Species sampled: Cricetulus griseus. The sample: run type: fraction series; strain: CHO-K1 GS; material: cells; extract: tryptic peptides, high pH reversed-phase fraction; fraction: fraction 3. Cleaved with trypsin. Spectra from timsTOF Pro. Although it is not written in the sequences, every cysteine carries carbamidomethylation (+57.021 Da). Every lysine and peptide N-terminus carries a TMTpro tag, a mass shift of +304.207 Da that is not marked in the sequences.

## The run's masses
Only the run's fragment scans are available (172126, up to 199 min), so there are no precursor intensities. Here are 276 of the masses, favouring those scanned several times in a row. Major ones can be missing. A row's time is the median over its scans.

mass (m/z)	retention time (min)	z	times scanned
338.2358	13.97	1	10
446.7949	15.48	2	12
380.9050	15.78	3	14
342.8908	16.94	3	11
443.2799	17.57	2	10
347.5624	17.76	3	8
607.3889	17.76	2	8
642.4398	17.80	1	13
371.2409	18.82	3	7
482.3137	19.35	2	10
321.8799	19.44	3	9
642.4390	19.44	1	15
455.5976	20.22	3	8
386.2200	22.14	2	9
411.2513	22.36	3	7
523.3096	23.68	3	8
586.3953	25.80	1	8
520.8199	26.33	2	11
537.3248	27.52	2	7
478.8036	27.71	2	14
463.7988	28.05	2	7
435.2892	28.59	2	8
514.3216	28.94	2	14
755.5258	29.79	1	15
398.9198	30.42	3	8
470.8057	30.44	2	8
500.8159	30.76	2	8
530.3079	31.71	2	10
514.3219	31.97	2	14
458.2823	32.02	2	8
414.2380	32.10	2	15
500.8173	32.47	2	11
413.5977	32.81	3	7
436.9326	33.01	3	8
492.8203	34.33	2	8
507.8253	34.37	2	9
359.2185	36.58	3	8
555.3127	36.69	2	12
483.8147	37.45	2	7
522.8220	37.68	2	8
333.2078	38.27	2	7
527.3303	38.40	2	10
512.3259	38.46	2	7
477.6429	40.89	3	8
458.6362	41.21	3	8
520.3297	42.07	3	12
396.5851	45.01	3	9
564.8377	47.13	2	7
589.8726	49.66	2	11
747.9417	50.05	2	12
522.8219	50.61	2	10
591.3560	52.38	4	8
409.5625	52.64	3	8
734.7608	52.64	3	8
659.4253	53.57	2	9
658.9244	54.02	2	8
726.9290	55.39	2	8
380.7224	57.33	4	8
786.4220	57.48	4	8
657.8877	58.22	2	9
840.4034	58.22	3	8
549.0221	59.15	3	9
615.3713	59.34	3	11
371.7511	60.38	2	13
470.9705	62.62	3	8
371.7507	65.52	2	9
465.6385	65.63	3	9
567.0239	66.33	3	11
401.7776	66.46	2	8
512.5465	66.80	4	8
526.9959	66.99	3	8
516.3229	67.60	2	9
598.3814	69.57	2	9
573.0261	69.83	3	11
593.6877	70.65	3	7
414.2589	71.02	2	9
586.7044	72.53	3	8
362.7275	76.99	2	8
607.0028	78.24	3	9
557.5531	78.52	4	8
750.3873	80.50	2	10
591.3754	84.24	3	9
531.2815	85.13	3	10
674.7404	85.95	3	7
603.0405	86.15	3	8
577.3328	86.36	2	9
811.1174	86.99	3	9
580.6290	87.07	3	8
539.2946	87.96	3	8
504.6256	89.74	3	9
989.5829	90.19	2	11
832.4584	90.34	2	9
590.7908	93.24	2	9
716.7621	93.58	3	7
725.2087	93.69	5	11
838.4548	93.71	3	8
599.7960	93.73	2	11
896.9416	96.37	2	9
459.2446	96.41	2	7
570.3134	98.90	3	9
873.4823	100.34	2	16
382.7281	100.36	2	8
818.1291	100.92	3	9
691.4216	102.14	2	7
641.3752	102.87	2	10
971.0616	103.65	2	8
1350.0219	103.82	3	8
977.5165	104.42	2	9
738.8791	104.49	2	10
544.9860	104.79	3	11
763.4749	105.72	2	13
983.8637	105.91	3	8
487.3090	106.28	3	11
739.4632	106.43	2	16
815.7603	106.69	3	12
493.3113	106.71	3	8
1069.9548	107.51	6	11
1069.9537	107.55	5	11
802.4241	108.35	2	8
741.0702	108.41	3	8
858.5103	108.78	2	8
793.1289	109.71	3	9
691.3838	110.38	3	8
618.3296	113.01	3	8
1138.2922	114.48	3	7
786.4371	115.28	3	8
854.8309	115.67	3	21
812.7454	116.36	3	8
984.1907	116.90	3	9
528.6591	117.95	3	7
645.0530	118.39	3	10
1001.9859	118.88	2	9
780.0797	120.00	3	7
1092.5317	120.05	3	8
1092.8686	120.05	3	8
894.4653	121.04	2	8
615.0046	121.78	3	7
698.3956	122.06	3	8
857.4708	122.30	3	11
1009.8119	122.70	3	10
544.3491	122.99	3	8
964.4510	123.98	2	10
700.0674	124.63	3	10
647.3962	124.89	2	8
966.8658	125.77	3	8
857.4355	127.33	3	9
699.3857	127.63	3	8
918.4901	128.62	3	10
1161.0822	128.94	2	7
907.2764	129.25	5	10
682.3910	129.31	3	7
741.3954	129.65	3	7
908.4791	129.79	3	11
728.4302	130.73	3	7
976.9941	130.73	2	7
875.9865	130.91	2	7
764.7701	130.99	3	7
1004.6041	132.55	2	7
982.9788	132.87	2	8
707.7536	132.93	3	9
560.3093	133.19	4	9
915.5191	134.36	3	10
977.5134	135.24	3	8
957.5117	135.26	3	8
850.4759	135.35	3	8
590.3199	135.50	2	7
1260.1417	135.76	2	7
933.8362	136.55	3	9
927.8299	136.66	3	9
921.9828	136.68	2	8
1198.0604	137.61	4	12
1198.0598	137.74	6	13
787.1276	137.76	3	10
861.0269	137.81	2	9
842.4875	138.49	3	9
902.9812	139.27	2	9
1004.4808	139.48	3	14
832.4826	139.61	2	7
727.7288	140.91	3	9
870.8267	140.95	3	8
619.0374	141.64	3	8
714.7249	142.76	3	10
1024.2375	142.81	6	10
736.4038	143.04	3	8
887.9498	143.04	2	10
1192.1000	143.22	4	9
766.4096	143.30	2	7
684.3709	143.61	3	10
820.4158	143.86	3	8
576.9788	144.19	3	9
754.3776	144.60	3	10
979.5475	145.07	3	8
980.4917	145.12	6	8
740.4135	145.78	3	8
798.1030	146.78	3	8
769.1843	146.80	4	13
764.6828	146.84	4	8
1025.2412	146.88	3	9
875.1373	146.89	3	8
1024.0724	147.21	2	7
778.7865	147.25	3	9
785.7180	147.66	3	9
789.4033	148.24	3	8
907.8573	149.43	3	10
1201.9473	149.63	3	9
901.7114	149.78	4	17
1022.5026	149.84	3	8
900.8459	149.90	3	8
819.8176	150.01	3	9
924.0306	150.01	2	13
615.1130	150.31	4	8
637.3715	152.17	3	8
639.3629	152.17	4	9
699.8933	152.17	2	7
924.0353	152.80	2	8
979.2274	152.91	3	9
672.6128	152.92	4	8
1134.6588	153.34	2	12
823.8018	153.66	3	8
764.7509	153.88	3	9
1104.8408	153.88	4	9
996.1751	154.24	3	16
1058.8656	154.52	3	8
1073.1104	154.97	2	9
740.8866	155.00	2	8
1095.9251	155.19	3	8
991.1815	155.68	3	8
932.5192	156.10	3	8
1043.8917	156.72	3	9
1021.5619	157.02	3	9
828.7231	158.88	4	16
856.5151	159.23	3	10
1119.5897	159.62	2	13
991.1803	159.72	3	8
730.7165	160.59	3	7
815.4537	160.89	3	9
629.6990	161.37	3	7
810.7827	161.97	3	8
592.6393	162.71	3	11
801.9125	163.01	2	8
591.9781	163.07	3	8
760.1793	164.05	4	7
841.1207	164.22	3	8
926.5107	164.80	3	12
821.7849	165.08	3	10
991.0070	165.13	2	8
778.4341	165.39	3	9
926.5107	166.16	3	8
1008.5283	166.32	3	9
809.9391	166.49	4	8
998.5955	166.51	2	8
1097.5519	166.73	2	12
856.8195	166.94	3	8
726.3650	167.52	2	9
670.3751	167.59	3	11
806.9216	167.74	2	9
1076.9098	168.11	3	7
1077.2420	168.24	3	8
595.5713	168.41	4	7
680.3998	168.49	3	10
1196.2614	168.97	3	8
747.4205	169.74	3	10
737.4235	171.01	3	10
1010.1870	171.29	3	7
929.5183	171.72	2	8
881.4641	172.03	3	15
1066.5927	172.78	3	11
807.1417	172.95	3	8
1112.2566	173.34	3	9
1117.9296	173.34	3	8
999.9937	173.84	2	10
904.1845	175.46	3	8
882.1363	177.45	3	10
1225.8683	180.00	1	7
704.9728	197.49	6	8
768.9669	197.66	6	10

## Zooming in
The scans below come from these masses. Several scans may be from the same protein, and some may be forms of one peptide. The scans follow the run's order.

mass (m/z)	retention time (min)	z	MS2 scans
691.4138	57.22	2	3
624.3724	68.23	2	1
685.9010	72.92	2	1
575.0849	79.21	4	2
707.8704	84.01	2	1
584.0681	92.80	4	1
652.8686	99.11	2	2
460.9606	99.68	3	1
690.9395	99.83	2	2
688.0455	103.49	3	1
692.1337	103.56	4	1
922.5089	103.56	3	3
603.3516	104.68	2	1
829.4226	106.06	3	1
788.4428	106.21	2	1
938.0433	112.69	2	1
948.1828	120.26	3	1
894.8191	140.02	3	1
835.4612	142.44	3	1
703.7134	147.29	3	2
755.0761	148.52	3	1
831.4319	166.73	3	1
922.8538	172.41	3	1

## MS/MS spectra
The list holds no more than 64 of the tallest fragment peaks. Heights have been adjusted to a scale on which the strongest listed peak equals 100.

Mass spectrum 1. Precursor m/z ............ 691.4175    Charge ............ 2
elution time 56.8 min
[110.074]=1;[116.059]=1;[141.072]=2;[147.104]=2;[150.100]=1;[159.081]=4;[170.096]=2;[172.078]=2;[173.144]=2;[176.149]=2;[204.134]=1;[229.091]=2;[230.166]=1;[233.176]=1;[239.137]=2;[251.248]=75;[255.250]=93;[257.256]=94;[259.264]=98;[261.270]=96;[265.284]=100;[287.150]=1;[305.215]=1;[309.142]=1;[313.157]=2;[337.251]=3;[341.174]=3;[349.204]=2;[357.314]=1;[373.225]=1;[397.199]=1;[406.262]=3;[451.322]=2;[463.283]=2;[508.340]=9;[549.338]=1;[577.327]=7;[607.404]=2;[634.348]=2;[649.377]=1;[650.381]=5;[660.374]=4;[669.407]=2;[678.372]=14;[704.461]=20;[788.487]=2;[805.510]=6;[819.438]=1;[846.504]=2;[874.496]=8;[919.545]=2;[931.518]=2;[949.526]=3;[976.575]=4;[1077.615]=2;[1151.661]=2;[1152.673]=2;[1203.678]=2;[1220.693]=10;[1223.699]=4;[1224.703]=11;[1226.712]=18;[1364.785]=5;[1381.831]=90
Identified fragments: [(451.322, "y1"), (508.340, "y2"), (607.404, "y3"), (704.461, "y4"), (805.510, "y5"), (919.545, "y6"), (976.575, "y7"), (406.262, "b1"), (463.283, "b2"), (577.327, "b3"), (678.372, "b4"), (874.496, "b6"), (931.518, "b7"), (788.487, "y5-NH3"), (549.338, "a3"), (650.381, "a4"), (846.504, "a6"), (1381.831, "precursor"), (305.215, "cleaved tag")]
Interpretation: TGNTPVGK
Match confidence: 0.90
Runners-up: none

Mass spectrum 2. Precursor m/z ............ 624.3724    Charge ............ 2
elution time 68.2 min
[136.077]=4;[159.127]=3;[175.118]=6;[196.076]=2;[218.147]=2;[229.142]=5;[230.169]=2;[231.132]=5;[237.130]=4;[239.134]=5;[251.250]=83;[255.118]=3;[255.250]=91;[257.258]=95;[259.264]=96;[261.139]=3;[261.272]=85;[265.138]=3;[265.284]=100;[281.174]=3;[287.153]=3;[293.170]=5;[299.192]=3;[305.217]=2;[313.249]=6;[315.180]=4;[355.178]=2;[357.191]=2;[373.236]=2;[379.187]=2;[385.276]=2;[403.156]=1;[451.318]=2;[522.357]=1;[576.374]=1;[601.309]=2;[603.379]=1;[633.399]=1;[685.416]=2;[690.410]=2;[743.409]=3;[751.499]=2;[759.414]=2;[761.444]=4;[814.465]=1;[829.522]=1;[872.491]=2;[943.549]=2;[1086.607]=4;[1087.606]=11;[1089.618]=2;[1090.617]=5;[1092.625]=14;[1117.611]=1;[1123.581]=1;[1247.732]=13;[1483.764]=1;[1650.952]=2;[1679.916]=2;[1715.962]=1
Identified fragments: [(175.118, "y1"), (759.414, "y7"), (872.491, "y8"), (603.379, "b3"), (690.410, "b4"), (761.444, "b5"), (357.191, "y3-NH3"), (1247.732, "precursor")]
Interpretation: AINSALAQR
Match confidence: 0.90
Runners-up: none

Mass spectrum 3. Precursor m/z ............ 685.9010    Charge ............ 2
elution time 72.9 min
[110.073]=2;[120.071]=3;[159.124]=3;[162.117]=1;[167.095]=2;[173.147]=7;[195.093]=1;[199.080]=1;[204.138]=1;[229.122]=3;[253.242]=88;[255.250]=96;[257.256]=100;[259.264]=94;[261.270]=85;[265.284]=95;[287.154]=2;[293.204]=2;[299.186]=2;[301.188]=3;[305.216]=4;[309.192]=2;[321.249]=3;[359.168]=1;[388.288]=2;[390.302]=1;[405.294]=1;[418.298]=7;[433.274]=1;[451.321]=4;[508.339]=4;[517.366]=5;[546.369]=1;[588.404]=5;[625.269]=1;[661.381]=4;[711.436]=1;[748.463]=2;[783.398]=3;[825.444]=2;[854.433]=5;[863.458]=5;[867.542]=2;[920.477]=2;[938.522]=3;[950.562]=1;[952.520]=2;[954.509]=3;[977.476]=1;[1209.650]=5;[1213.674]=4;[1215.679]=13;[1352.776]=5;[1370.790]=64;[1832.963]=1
Identified fragments: [(451.321, "y1"), (508.339, "y2"), (783.398, "y4"), (854.433, "y5"), (418.298, "b1"), (517.366, "b2"), (588.404, "b3"), (863.458, "b5"), (920.477, "b6"), (390.302, "a1"), (1370.790, "precursor"), (305.216, "cleaved tag")]
Interpretation: IVACDGK
Match confidence: 0.90
Runners-up: none

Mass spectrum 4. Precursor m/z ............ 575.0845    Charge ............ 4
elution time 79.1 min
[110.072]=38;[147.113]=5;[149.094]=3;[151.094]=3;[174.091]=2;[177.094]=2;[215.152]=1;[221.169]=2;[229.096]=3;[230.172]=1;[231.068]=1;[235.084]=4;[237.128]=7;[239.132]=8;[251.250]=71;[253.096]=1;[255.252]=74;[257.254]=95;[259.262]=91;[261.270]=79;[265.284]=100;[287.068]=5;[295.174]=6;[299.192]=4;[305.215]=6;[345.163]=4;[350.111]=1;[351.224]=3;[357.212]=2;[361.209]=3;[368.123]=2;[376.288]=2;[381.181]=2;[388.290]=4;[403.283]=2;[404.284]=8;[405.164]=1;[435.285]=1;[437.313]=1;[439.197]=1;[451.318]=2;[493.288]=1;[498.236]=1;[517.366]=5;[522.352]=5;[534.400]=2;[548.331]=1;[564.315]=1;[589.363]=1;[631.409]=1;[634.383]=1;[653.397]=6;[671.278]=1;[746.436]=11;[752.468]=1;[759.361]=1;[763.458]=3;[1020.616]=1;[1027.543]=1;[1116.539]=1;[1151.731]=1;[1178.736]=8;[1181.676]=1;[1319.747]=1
Identified fragments: [(451.318, "y1"), (522.352, "y2"), (653.397, "y3"), (752.468, "y4"), (404.284, "b1"), (517.366, "b2"), (631.409, "b3"), (746.436, "b4"), (1178.736, "b5"), (376.288, "a1"), (110.072, "Imm-H"), (305.215, "cleaved tag")]
Interpretation: VINDKHDDVMAK
Match confidence: 0.90
Runners-up: none

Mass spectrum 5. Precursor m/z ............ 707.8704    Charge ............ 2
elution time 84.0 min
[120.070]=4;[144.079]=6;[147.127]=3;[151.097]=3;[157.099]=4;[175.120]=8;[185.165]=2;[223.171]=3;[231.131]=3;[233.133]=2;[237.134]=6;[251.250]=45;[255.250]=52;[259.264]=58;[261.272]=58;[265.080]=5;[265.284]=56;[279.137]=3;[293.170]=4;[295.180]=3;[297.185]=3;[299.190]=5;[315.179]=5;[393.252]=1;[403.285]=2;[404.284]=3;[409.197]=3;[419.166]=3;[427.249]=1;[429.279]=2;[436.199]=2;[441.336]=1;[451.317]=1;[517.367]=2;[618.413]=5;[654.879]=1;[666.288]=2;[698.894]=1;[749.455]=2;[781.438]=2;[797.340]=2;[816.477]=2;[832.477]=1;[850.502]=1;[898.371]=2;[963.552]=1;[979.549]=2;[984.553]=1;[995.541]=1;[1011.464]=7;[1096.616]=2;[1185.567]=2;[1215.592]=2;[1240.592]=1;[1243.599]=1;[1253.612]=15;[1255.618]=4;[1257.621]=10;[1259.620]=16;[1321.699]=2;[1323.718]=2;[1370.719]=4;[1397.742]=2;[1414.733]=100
Identified fragments: [(175.120, "y1"), (436.199, "y3"), (666.288, "y5"), (797.340, "y6"), (898.371, "y7"), (1011.464, "y8"), (404.284, "b1"), (517.367, "b2"), (618.413, "b3"), (749.455, "b4"), (850.502, "b5"), (979.549, "b6"), (419.166, "y3-NH3"), (1414.733, "precursor")]
Interpretation: VLTMTETCR
Match confidence: 0.90
Runners-up: none

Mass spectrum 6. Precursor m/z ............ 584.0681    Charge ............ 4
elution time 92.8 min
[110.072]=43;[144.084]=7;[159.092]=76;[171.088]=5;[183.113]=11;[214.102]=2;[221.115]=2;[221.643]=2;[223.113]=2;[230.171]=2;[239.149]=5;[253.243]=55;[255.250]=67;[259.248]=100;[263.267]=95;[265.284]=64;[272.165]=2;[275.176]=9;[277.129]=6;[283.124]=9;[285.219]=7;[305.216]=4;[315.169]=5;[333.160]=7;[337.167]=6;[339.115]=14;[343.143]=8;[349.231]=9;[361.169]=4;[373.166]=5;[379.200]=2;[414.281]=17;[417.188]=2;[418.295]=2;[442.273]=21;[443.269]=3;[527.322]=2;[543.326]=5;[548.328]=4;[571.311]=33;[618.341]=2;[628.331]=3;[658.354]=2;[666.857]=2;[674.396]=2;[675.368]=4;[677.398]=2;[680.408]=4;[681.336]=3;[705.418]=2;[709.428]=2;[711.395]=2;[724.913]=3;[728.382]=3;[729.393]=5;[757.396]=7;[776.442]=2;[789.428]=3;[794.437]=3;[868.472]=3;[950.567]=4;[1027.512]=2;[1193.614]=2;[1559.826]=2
Identified fragments: [(950.567, "y5"), (618.341, "y8++"), (675.368, "y9++"), (724.913, "y10++"), (442.273, "b1"), (221.643, "b1++"), (571.311, "b2"), (757.396, "b3"), (379.200, "b3++"), (705.418, "y3-NH3"), (666.857, "y9-NH3++"), (1559.826, "y11-NH3"), (414.281, "a1"), (543.326, "a2"), (729.393, "a3"), (776.442, "internal DDIK"), (110.072, "Imm-H"), (159.092, "Imm-W"), (305.216, "cleaved tag")]
Interpretation: HEWQVNGLDDIKDR
Match confidence: 0.99
Runners-up: none

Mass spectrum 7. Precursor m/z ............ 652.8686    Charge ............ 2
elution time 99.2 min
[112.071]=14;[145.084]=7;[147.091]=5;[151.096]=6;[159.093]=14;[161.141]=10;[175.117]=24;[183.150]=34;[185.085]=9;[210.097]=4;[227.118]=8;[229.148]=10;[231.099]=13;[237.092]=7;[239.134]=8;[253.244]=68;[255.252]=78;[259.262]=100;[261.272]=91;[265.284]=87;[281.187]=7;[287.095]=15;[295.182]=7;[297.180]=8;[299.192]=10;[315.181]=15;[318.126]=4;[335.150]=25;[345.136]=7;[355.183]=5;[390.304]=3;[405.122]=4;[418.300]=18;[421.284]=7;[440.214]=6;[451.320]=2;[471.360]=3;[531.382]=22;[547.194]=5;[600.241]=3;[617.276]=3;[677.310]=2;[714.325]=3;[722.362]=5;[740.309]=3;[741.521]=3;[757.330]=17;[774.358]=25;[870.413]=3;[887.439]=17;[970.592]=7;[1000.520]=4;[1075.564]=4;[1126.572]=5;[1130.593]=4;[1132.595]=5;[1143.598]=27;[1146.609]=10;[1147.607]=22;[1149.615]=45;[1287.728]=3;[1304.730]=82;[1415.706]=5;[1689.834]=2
Identified fragments: [(175.117, "y1"), (335.150, "y2"), (677.310, "y5"), (774.358, "y6"), (887.439, "y7"), (418.300, "b1"), (531.382, "b2"), (741.521, "b4"), (970.592, "b6"), (318.126, "y2-NH3"), (547.194, "y4-NH3"), (757.330, "y6-NH3"), (870.413, "y7-NH3"), (390.304, "a1"), (1304.730, "precursor")]
Interpretation: LLPLNDCR
Match confidence: 0.99
Runners-up: none

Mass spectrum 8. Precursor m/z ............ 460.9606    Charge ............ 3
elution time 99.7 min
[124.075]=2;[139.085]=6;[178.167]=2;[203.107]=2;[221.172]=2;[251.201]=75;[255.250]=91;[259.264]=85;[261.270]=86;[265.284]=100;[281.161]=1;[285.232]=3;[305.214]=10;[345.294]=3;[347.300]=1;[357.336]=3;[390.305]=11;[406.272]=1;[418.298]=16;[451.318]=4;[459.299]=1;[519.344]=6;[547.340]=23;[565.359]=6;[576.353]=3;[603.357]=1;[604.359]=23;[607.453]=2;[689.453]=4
Identified fragments: [(451.318, "y1"), (565.359, "y2"), (418.298, "b1"), (547.340, "b2"), (604.359, "b3"), (390.305, "a1"), (519.344, "a2"), (305.214, "cleaved tag")]
Interpretation: LEGIVNK
Match confidence: 0.98
Runners-up: none

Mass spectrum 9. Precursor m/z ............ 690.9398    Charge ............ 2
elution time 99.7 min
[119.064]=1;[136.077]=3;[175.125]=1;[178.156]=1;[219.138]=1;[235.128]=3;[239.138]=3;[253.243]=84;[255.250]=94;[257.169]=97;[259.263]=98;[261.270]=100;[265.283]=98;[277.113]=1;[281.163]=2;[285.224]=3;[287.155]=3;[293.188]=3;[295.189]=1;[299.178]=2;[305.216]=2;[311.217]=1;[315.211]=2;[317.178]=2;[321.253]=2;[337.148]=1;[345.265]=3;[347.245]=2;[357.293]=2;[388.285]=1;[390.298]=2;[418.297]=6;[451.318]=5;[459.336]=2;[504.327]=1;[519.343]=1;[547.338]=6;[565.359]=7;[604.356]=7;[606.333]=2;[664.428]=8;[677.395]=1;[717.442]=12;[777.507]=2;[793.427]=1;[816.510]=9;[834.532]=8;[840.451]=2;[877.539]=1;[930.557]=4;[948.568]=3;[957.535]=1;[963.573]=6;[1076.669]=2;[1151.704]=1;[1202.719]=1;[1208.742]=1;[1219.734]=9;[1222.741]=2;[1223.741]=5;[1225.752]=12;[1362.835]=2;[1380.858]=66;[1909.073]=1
Same neutral mass as scan 8, in a different charge state and at about the same time. Shared peaks include that scan's b1, b2, b3, y1 and y2.
Identified fragments: [(451.318, "y1"), (565.359, "y2"), (664.428, "y3"), (777.507, "y4"), (834.532, "y5"), (963.573, "y6"), (418.297, "b1"), (547.338, "b2"), (604.356, "b3"), (717.442, "b4"), (816.510, "b5"), (930.557, "b6"), (390.298, "a1"), (519.343, "a2"), (1380.858, "precursor")]
Interpretation: LEGIVNK
Match confidence: 0.90
Runners-up: none

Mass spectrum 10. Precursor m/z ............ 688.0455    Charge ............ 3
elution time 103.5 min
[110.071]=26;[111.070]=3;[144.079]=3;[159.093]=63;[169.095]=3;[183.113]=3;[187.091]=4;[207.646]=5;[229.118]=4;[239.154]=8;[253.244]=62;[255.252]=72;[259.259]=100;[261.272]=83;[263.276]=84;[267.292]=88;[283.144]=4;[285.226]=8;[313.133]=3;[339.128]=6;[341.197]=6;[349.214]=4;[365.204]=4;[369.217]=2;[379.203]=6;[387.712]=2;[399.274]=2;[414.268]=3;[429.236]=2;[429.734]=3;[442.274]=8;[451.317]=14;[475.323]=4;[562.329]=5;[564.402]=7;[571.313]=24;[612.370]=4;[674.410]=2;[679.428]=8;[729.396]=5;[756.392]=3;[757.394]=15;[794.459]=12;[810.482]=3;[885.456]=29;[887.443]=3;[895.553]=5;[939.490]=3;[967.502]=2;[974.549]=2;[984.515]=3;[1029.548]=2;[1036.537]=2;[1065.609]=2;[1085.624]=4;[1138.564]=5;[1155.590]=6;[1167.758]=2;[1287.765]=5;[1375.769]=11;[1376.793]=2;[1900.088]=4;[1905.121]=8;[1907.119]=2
Against scan 6, this peptide measures about 271.13 Da lighter. The peaks in common include scan 6's b1, b2, b3 and b3++. Shifted by that mass: that scan's y5 to 679.428 (y3 here).
Identified fragments: [(451.317, "y1"), (564.402, "y2"), (679.428, "y3"), (794.459, "y4"), (442.274, "b1"), (571.313, "b2"), (757.394, "b3"), (379.203, "b3++"), (885.456, "b4"), (984.515, "b5"), (1155.590, "b7"), (967.502, "b5-NH3"), (1138.564, "b7-NH3"), (729.396, "a3"), (110.071, "Imm-H"), (159.093, "Imm-W")]
Interpretation: HEWQVNGLDDIK
Match confidence: 0.99
Runners-up: none

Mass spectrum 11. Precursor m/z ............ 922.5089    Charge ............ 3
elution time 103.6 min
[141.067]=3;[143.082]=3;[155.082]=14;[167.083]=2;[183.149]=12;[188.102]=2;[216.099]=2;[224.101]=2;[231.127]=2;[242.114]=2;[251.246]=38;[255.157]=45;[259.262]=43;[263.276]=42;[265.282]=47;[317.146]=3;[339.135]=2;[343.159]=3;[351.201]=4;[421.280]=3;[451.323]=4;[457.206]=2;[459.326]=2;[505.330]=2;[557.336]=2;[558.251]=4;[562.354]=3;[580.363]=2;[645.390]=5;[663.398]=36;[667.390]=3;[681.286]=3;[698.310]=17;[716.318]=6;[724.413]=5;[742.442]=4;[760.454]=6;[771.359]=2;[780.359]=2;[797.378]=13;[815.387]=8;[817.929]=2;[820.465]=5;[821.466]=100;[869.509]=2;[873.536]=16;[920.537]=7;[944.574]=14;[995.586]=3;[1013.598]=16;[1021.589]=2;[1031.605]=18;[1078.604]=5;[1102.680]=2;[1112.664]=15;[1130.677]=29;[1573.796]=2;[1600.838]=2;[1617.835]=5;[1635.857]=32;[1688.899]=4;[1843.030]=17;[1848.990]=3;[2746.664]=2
Identified fragments: [(451.323, "y1"), (580.363, "y2"), (667.390, "y3"), (724.413, "y4"), (821.466, "y5"), (920.537, "y6"), (1021.589, "y7"), (1078.604, "y8"), (1635.857, "y14"), (505.330, "b2"), (562.354, "b3"), (663.398, "b4"), (760.454, "b5"), (873.536, "b6"), (944.574, "b7"), (1031.605, "b8"), (1130.677, "b9"), (1617.835, "y14-H2O"), (645.390, "b4-H2O"), (742.442, "b5-H2O"), (1013.598, "b8-H2O"), (1112.664, "b9-H2O"), (1102.680, "a9"), (155.082, "internal PG"), (188.102, "internal TN-CO"), (216.099, "internal TN"), (224.101, "internal PGS-H2O"), (242.114, "internal PGS"), (317.146, "internal TNT"), (343.159, "internal PGST"), (457.206, "internal PGSTN"), (558.251, "internal PGSTNT")]
Interpretation: TVGTPIASVPGSTNTGTVPGSEK
Match confidence: 0.99
Runners-up: none

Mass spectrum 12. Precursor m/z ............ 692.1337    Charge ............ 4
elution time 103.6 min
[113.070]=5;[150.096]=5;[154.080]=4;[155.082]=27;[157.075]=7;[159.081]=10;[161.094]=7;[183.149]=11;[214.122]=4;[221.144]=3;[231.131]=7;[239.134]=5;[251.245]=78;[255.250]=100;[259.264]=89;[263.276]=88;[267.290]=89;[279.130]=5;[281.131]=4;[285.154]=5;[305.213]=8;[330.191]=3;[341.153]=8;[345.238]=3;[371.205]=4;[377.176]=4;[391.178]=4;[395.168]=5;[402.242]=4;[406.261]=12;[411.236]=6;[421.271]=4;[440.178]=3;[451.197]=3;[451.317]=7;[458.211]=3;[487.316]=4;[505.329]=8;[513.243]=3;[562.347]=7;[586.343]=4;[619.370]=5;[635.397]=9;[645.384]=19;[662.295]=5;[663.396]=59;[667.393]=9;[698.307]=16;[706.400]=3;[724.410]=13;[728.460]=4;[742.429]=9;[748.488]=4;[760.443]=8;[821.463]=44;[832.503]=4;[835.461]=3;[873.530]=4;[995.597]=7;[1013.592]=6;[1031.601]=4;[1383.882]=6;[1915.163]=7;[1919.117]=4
Same neutral mass as scan 11, in a different charge state and at about the same time. Shared peaks include that scan's b4, b5, b6, b8, y1, y3, y4 and y5.
Identified fragments: [(451.317, "y1"), (667.393, "y3"), (724.410, "y4"), (821.463, "y5"), (411.236, "y5++"), (406.261, "b1"), (505.329, "b2"), (562.347, "b3"), (663.396, "b4"), (760.443, "b5"), (873.530, "b6"), (1031.601, "b8"), (706.400, "y4-H2O"), (487.316, "b2-H2O"), (645.384, "b4-H2O"), (742.429, "b5-H2O"), (1013.592, "b8-H2O"), (635.397, "a4"), (305.213, "cleaved tag")]
Interpretation: TVGTPIASVPGSTNTGTVPGSEK
Match confidence: 0.99
Runners-up: none

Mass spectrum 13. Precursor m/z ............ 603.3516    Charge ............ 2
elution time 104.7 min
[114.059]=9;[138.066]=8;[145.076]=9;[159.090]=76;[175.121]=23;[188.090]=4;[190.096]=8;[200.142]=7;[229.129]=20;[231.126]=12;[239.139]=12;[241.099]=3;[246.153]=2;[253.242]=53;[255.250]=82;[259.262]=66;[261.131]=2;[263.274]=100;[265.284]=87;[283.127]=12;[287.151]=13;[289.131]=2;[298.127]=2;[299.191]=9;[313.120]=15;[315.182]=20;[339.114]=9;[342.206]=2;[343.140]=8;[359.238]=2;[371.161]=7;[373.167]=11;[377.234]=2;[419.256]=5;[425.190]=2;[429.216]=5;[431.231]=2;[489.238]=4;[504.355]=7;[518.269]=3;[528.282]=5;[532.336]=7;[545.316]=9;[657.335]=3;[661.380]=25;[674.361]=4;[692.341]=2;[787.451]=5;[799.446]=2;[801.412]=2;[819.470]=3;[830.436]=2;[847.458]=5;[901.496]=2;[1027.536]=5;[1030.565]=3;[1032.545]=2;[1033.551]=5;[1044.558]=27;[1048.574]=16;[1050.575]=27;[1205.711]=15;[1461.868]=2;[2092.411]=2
Identified fragments: [(175.121, "y1"), (246.153, "y2"), (359.238, "y3"), (545.316, "y4"), (674.361, "y5"), (787.451, "y6"), (419.256, "b1"), (532.336, "b2"), (661.380, "b3"), (847.458, "b4"), (229.129, "y2-NH3"), (342.206, "y3-NH3"), (528.282, "y4-NH3"), (657.335, "y5-NH3"), (830.436, "b4-NH3"), (504.355, "a2"), (159.090, "Imm-W")]
Interpretation: NLEWLAR
Match confidence: 0.99
Runners-up: none

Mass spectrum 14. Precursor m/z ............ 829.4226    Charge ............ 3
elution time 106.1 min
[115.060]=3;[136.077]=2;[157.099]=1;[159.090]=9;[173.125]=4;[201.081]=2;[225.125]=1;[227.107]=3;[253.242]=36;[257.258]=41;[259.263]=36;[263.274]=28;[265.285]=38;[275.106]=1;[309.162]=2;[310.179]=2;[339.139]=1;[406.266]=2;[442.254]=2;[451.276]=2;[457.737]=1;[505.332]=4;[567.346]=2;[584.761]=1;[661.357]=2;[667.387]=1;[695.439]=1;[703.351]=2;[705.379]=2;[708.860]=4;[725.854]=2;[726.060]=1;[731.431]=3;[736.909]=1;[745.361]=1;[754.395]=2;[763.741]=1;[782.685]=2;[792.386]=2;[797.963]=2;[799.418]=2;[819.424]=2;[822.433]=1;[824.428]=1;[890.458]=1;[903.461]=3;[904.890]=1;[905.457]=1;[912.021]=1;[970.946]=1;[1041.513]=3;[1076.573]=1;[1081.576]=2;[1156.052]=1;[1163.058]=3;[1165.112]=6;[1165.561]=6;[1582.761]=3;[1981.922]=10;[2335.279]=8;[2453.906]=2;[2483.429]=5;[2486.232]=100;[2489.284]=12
Identified fragments: [(792.386, "y9++"), (1981.922, "y13"), (406.266, "b1"), (505.332, "b2"), (731.431, "b4"), (903.461, "b6"), (159.090, "Imm-W")]
Interpretation: TVPEGDWFCPECRPK
Match confidence: 0.90
Runners-up: none

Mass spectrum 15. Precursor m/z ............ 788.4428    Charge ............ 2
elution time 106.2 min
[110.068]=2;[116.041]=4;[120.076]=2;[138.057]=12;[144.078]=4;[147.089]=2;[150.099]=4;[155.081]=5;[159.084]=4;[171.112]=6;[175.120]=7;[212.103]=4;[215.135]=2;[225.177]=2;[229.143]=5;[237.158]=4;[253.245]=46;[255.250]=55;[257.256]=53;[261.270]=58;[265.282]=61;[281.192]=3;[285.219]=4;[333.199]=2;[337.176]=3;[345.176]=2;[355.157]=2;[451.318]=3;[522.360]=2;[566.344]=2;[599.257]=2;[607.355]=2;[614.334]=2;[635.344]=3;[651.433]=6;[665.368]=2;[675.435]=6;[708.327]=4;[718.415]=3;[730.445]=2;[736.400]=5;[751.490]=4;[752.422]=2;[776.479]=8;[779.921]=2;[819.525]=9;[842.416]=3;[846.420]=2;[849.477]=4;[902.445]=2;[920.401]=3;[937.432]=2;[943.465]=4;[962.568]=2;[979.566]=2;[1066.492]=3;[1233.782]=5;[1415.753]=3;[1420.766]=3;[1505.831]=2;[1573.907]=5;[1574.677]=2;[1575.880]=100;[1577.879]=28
Identified fragments: [(175.120, "y1"), (614.334, "y5"), (846.420, "y7"), (962.568, "b7"), (779.921, "precursor-NH3++"), (1575.880, "precursor")]
Interpretation: AVAALMTNPEVR
Match confidence: 0.50
Runners-up: none
Likely interfering peptide: GCITIIGGGDTATCCAK/3 at m/z 788.40, with y1 451.318, y2 522.360, b4 736.400, y4 842.416, b5 849.477, y5 943.465

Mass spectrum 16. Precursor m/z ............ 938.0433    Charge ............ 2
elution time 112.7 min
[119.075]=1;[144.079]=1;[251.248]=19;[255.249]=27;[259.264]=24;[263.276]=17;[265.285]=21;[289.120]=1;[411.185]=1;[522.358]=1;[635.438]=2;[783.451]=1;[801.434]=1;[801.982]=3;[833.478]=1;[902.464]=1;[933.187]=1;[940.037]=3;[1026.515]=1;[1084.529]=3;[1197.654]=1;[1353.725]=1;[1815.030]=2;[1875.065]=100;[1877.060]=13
Identified fragments: [(522.358, "y2"), (635.438, "y3"), (1026.515, "b6"), (1353.725, "b9"), (1875.065, "precursor")]
Interpretation: NSEYVETIIAK
Match confidence: 0.60
Runners-up: none

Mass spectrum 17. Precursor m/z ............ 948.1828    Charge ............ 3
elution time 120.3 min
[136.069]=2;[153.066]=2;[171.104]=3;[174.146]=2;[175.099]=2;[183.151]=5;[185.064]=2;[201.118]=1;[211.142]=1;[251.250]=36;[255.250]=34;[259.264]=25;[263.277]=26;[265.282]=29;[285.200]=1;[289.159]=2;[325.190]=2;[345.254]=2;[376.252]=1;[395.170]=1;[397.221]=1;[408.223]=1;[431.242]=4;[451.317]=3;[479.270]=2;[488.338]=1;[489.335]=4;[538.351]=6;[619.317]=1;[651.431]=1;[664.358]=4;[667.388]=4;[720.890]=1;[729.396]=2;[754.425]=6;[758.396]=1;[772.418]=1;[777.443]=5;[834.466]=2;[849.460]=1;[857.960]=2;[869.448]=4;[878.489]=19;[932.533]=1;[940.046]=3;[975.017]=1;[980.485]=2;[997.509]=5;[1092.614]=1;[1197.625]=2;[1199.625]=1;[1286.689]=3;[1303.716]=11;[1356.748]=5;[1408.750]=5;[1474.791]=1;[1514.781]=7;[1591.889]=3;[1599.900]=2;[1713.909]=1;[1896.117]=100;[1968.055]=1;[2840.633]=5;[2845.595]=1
Identified fragments: [(451.317, "y1"), (538.351, "y2"), (667.388, "y3"), (754.425, "y4"), (869.448, "y5"), (997.509, "y6"), (1197.625, "y8"), (664.358, "b4"), (777.443, "b5"), (878.489, "b6"), (1303.716, "b10"), (980.485, "y6-NH3"), (1286.689, "b10-NH3"), (1356.748, "b11-H2O")]
Interpretation: SSGQLTPLNTATGLSLQDSESK
Match confidence: 0.99
Runners-up: none

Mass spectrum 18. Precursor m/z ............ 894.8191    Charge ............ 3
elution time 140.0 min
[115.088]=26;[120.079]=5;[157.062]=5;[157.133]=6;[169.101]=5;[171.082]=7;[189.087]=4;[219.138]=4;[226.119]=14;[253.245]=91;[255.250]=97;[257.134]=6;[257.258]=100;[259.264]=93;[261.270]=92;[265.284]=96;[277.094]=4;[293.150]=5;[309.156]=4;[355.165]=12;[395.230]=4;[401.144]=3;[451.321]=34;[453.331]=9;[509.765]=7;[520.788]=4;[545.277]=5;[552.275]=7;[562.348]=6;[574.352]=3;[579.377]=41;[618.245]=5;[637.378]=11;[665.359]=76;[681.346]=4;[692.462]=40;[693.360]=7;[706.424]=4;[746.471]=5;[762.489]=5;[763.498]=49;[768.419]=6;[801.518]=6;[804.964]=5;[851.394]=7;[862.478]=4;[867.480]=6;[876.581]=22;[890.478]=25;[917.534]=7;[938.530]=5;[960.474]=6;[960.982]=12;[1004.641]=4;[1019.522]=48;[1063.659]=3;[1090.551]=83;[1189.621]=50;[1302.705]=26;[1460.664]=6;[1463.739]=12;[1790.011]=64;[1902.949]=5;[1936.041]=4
Identified fragments: [(451.321, "y1"), (579.377, "y2"), (692.462, "y3"), (763.498, "y4"), (876.581, "y5"), (1004.641, "y6"), (552.275, "b2"), (665.359, "b3"), (890.478, "b5"), (1019.522, "b6"), (1090.551, "b7"), (1189.621, "b8"), (1302.705, "b9"), (562.348, "y2-NH3"), (746.471, "y4-NH3"), (862.478, "a5")]
Interpretation: SCLPQEAVLCSEQLALQK
Match confidence: 0.99
Runners-up: none

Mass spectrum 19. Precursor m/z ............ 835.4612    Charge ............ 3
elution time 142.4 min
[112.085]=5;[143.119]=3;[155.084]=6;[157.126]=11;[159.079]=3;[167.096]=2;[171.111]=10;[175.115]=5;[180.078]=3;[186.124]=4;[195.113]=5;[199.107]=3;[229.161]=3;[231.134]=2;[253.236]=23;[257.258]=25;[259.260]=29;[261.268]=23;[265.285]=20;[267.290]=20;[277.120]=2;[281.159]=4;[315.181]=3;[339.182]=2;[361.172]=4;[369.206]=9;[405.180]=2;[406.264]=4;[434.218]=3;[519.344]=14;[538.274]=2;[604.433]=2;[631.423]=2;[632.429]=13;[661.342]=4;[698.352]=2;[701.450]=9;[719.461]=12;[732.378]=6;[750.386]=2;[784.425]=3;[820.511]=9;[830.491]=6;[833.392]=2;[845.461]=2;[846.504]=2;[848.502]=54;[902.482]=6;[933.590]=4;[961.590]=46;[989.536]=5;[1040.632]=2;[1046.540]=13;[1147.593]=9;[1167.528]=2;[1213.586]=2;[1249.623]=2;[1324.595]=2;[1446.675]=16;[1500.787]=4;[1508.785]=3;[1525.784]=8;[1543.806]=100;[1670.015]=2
Identified fragments: [(434.218, "y3"), (661.342, "y5"), (732.378, "y6"), (845.461, "y7"), (902.482, "y8"), (989.536, "y9"), (1046.540, "y10"), (1147.593, "y11"), (1543.806, "y15"), (406.264, "b1"), (519.344, "b2"), (632.429, "b3"), (719.461, "b4"), (848.502, "b5"), (961.590, "b6"), (1525.784, "y15-H2O"), (701.450, "b4-H2O"), (830.491, "b5-H2O"), (1040.632, "b7-H2O"), (604.433, "a3"), (820.511, "a5"), (933.590, "a6"), (143.119, "internal GL-CO"), (171.111, "internal GL"), (195.113, "internal PP"), (199.107, "internal PT"), (361.172, "internal TTTG")]
Interpretation: TILSELPPTTTGSGLAINVCR
Match confidence: 0.99
Runners-up: none

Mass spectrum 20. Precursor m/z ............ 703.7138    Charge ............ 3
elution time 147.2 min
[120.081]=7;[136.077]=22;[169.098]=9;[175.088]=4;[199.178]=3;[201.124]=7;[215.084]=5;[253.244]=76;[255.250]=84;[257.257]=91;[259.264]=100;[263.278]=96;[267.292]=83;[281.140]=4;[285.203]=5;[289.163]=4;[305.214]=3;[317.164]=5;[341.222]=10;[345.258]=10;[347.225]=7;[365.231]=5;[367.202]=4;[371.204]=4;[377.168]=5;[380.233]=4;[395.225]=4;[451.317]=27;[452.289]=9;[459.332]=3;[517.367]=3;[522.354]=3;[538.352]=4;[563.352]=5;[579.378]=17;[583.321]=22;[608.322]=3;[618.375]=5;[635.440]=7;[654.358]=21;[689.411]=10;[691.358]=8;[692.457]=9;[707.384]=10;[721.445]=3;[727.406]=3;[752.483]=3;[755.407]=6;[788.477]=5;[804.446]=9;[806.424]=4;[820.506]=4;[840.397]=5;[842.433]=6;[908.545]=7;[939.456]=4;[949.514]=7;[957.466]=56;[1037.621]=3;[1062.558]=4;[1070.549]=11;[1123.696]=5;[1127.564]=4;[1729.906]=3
Identified fragments: [(451.317, "y1"), (579.378, "y2"), (692.457, "y3"), (908.545, "y5"), (583.321, "b2"), (654.358, "b3"), (755.407, "b4"), (842.433, "b5"), (957.466, "b6"), (1070.549, "b7"), (939.456, "b6-H2O"), (120.081, "Imm-F"), (305.214, "cleaved tag")]
Interpretation: FMATSDLMSELQK
Match confidence: 0.99
Runners-up: none

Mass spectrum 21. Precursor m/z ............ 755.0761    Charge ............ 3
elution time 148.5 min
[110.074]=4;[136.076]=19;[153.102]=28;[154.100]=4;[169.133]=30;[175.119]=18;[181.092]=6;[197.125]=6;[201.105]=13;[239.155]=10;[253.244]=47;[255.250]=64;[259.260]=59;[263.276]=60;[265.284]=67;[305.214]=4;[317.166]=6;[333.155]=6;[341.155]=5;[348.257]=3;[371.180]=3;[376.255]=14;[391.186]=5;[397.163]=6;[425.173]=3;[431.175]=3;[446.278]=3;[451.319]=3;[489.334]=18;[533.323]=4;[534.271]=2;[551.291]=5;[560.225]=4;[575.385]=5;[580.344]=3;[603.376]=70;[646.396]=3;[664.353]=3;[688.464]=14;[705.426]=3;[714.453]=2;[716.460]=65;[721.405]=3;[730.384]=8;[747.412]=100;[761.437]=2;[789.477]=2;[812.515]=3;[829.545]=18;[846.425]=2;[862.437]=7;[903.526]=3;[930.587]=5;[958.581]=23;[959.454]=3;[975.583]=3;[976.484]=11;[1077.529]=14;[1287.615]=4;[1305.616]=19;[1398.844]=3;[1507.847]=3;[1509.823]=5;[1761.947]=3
Identified fragments: [(175.119, "y1"), (551.291, "y4"), (747.412, "y6"), (862.437, "y7"), (976.484, "y8"), (1077.529, "y9"), (1305.616, "y11"), (376.255, "b1"), (489.334, "b2"), (603.376, "b3"), (716.460, "b4"), (829.545, "b5"), (958.581, "b6"), (534.271, "y4-NH3"), (317.166, "y5-NH3++"), (730.384, "y6-NH3"), (959.454, "y8-NH3"), (1287.615, "y11-H2O"), (812.515, "b5-NH3"), (348.257, "a1"), (575.385, "a3"), (688.464, "a4"), (930.587, "a6"), (136.076, "Imm-Y"), (305.214, "cleaved tag")]
Interpretation: AINLLEPMTNDPVNYVR
Match confidence: 0.99
Runners-up: none

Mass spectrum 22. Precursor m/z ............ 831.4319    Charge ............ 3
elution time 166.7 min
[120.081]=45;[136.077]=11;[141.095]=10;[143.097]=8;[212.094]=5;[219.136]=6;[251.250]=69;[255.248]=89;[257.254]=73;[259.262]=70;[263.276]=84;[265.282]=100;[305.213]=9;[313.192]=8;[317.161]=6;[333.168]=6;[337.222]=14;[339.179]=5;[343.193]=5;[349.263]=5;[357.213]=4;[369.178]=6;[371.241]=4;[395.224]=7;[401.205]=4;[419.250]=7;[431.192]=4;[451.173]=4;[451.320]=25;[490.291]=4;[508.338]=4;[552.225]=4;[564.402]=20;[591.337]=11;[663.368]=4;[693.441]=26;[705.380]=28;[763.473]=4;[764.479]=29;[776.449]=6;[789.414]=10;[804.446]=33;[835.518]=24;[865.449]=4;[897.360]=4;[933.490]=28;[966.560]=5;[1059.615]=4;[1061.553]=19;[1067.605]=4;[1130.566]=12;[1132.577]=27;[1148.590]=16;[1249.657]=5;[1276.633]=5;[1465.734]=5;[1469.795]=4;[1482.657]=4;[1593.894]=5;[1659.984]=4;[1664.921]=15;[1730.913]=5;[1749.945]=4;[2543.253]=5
Identified fragments: none
Interpretation: no confident match

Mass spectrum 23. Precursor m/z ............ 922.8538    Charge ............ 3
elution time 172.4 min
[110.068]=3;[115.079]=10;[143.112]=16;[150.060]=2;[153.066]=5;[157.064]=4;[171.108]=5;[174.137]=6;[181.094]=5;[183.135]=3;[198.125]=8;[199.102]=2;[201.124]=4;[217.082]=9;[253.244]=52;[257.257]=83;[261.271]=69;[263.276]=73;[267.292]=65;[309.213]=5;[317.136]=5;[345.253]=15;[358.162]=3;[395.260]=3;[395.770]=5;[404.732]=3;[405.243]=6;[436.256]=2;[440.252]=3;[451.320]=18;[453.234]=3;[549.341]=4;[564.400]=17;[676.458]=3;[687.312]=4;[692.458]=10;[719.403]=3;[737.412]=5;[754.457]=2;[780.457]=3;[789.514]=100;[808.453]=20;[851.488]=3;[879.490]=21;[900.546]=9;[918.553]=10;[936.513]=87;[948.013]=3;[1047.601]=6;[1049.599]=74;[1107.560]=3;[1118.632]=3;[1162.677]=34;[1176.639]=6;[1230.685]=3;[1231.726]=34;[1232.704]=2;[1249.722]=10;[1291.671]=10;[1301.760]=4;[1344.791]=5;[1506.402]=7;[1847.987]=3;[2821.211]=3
Identified fragments: [(451.320, "y1"), (564.400, "y2"), (692.458, "y3"), (789.514, "y4"), (395.260, "y4++"), (918.553, "y5"), (1047.601, "y6"), (1176.639, "y7"), (1291.671, "y8"), (436.256, "b1"), (549.341, "b2"), (737.412, "b4"), (808.453, "b5"), (879.490, "b6"), (936.513, "b7"), (1049.599, "b8"), (1162.677, "b9"), (1249.722, "b10"), (900.546, "y5-H2O"), (719.403, "b4-H2O"), (1344.791, "b11-H2O"), (780.457, "a5"), (201.124, "internal IS"), (358.162, "internal LDE")]
Interpretation: MITSAAGIISLLDEEEPQLK
Match confidence: 0.99
Runners-up: none

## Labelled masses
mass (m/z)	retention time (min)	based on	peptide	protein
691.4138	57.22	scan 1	TGNTPVGK	26S proteasome non-ATPase regulatory subunit 1 (A0A8C2MWM2)
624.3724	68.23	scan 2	AINSALAQR	Gtf2a2
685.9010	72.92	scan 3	IVACDGK	Gtf2a2
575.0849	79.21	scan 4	VINDKHDDVMAK	26S proteasome non-ATPase regulatory subunit 1 (A0A8C2MWM2)
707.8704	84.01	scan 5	VLTMTETCR	26S proteasome non-ATPase regulatory subunit 1 (A0A8C2MWM2)
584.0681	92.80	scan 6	HEWQVNGLDDIKDR	Bromodomain adjacent to zinc finger domain protein 1A (A0A061I383)
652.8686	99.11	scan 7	LLPLNDCR	Bromodomain adjacent to zinc finger domain protein 1A (A0A061I383)
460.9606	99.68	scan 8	LEGIVNK	26S proteasome non-ATPase regulatory subunit 1 (A0A8C2MWM2)
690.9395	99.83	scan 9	LEGIVNK	26S proteasome non-ATPase regulatory subunit 1 (A0A8C2MWM2)
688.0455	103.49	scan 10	HEWQVNGLDDIK	Bromodomain adjacent to zinc finger domain protein 1A (A0A061I383)
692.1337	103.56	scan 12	TVGTPIASVPGSTNTGTVPGSEK	26S proteasome non-ATPase regulatory subunit 1 (A0A8C2MWM2)
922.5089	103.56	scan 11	TVGTPIASVPGSTNTGTVPGSEK	26S proteasome non-ATPase regulatory subunit 1 (A0A8C2MWM2)
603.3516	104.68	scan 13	NLEWLAR	26S proteasome non-ATPase regulatory subunit 1 (A0A8C2MWM2)
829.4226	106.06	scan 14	TVPEGDWFCPECRPK	Bromodomain adjacent to zinc finger domain protein 1A (A0A061I383)
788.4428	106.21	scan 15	AVAALMTNPEVR (uncertain)	Cand2, if the peptide is right
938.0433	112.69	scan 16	NSEYVETIIAK (uncertain)	26S proteasome non-ATPase regulatory subunit 1 (A0A8C2MWM2), if the peptide is right
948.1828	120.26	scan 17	SSGQLTPLNTATGLSLQDSESK	Bromodomain adjacent to zinc finger domain protein 1A (A0A061I383)
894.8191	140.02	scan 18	SCLPQEAVLCSEQLALQK	Bromodomain adjacent to zinc finger domain protein 1A (A0A061I383)
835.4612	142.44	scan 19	TILSELPPTTTGSGLAINVCR	Cand2
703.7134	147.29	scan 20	FMATSDLMSELQK	Cand2
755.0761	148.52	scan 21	AINLLEPMTNDPVNYVR	26S proteasome non-ATPase regulatory subunit 1 (A0A8C2MWM2)
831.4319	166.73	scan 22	unassigned	-
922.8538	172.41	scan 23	MITSAAGIISLLDEEEPQLK	26S proteasome non-ATPase regulatory subunit 1 (A0A8C2MWM2)

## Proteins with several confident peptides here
- Scans 1, 4, 5, 8, 9, 11, 12, 13, 21 and 23: 8 peptides of 26S proteasome non-ATPase regulatory subunit 1 (LOC100760261, A0A8C2MWM2). These scans cover residues 1-20, 130-136, 270-292, 303-310, 389-395, 668-684, 716-727 and 891-899 of its 953 residues. Scan 16 may belong here too.
- Scans 2 and 3: 2 peptides of Transcription initiation factor IIA subunit 2 (Gtf2a2, A0A8C2LWN1). These scans cover residues 43-51 and 95-101 of its 135 residues.
- Scans 6, 7, 10, 14, 17 and 18: 6 peptides of Bromodomain adjacent to zinc finger domain protein 1A (H671_5g14938, A0A061I383). These scans cover residues 56-73, 1500-1514, 1699-1720, 1952-1959 and 2011-2024 of its 2044 residues.
- Scans 19 and 20: 2 peptides of Cullin-associated NEDD8-dissociated protein 2 isoform X2 (Cand2, A0A9J7K0A8). These scans cover residues 24-36 and 112-132 of its 1236 residues. Scan 15 may belong here too.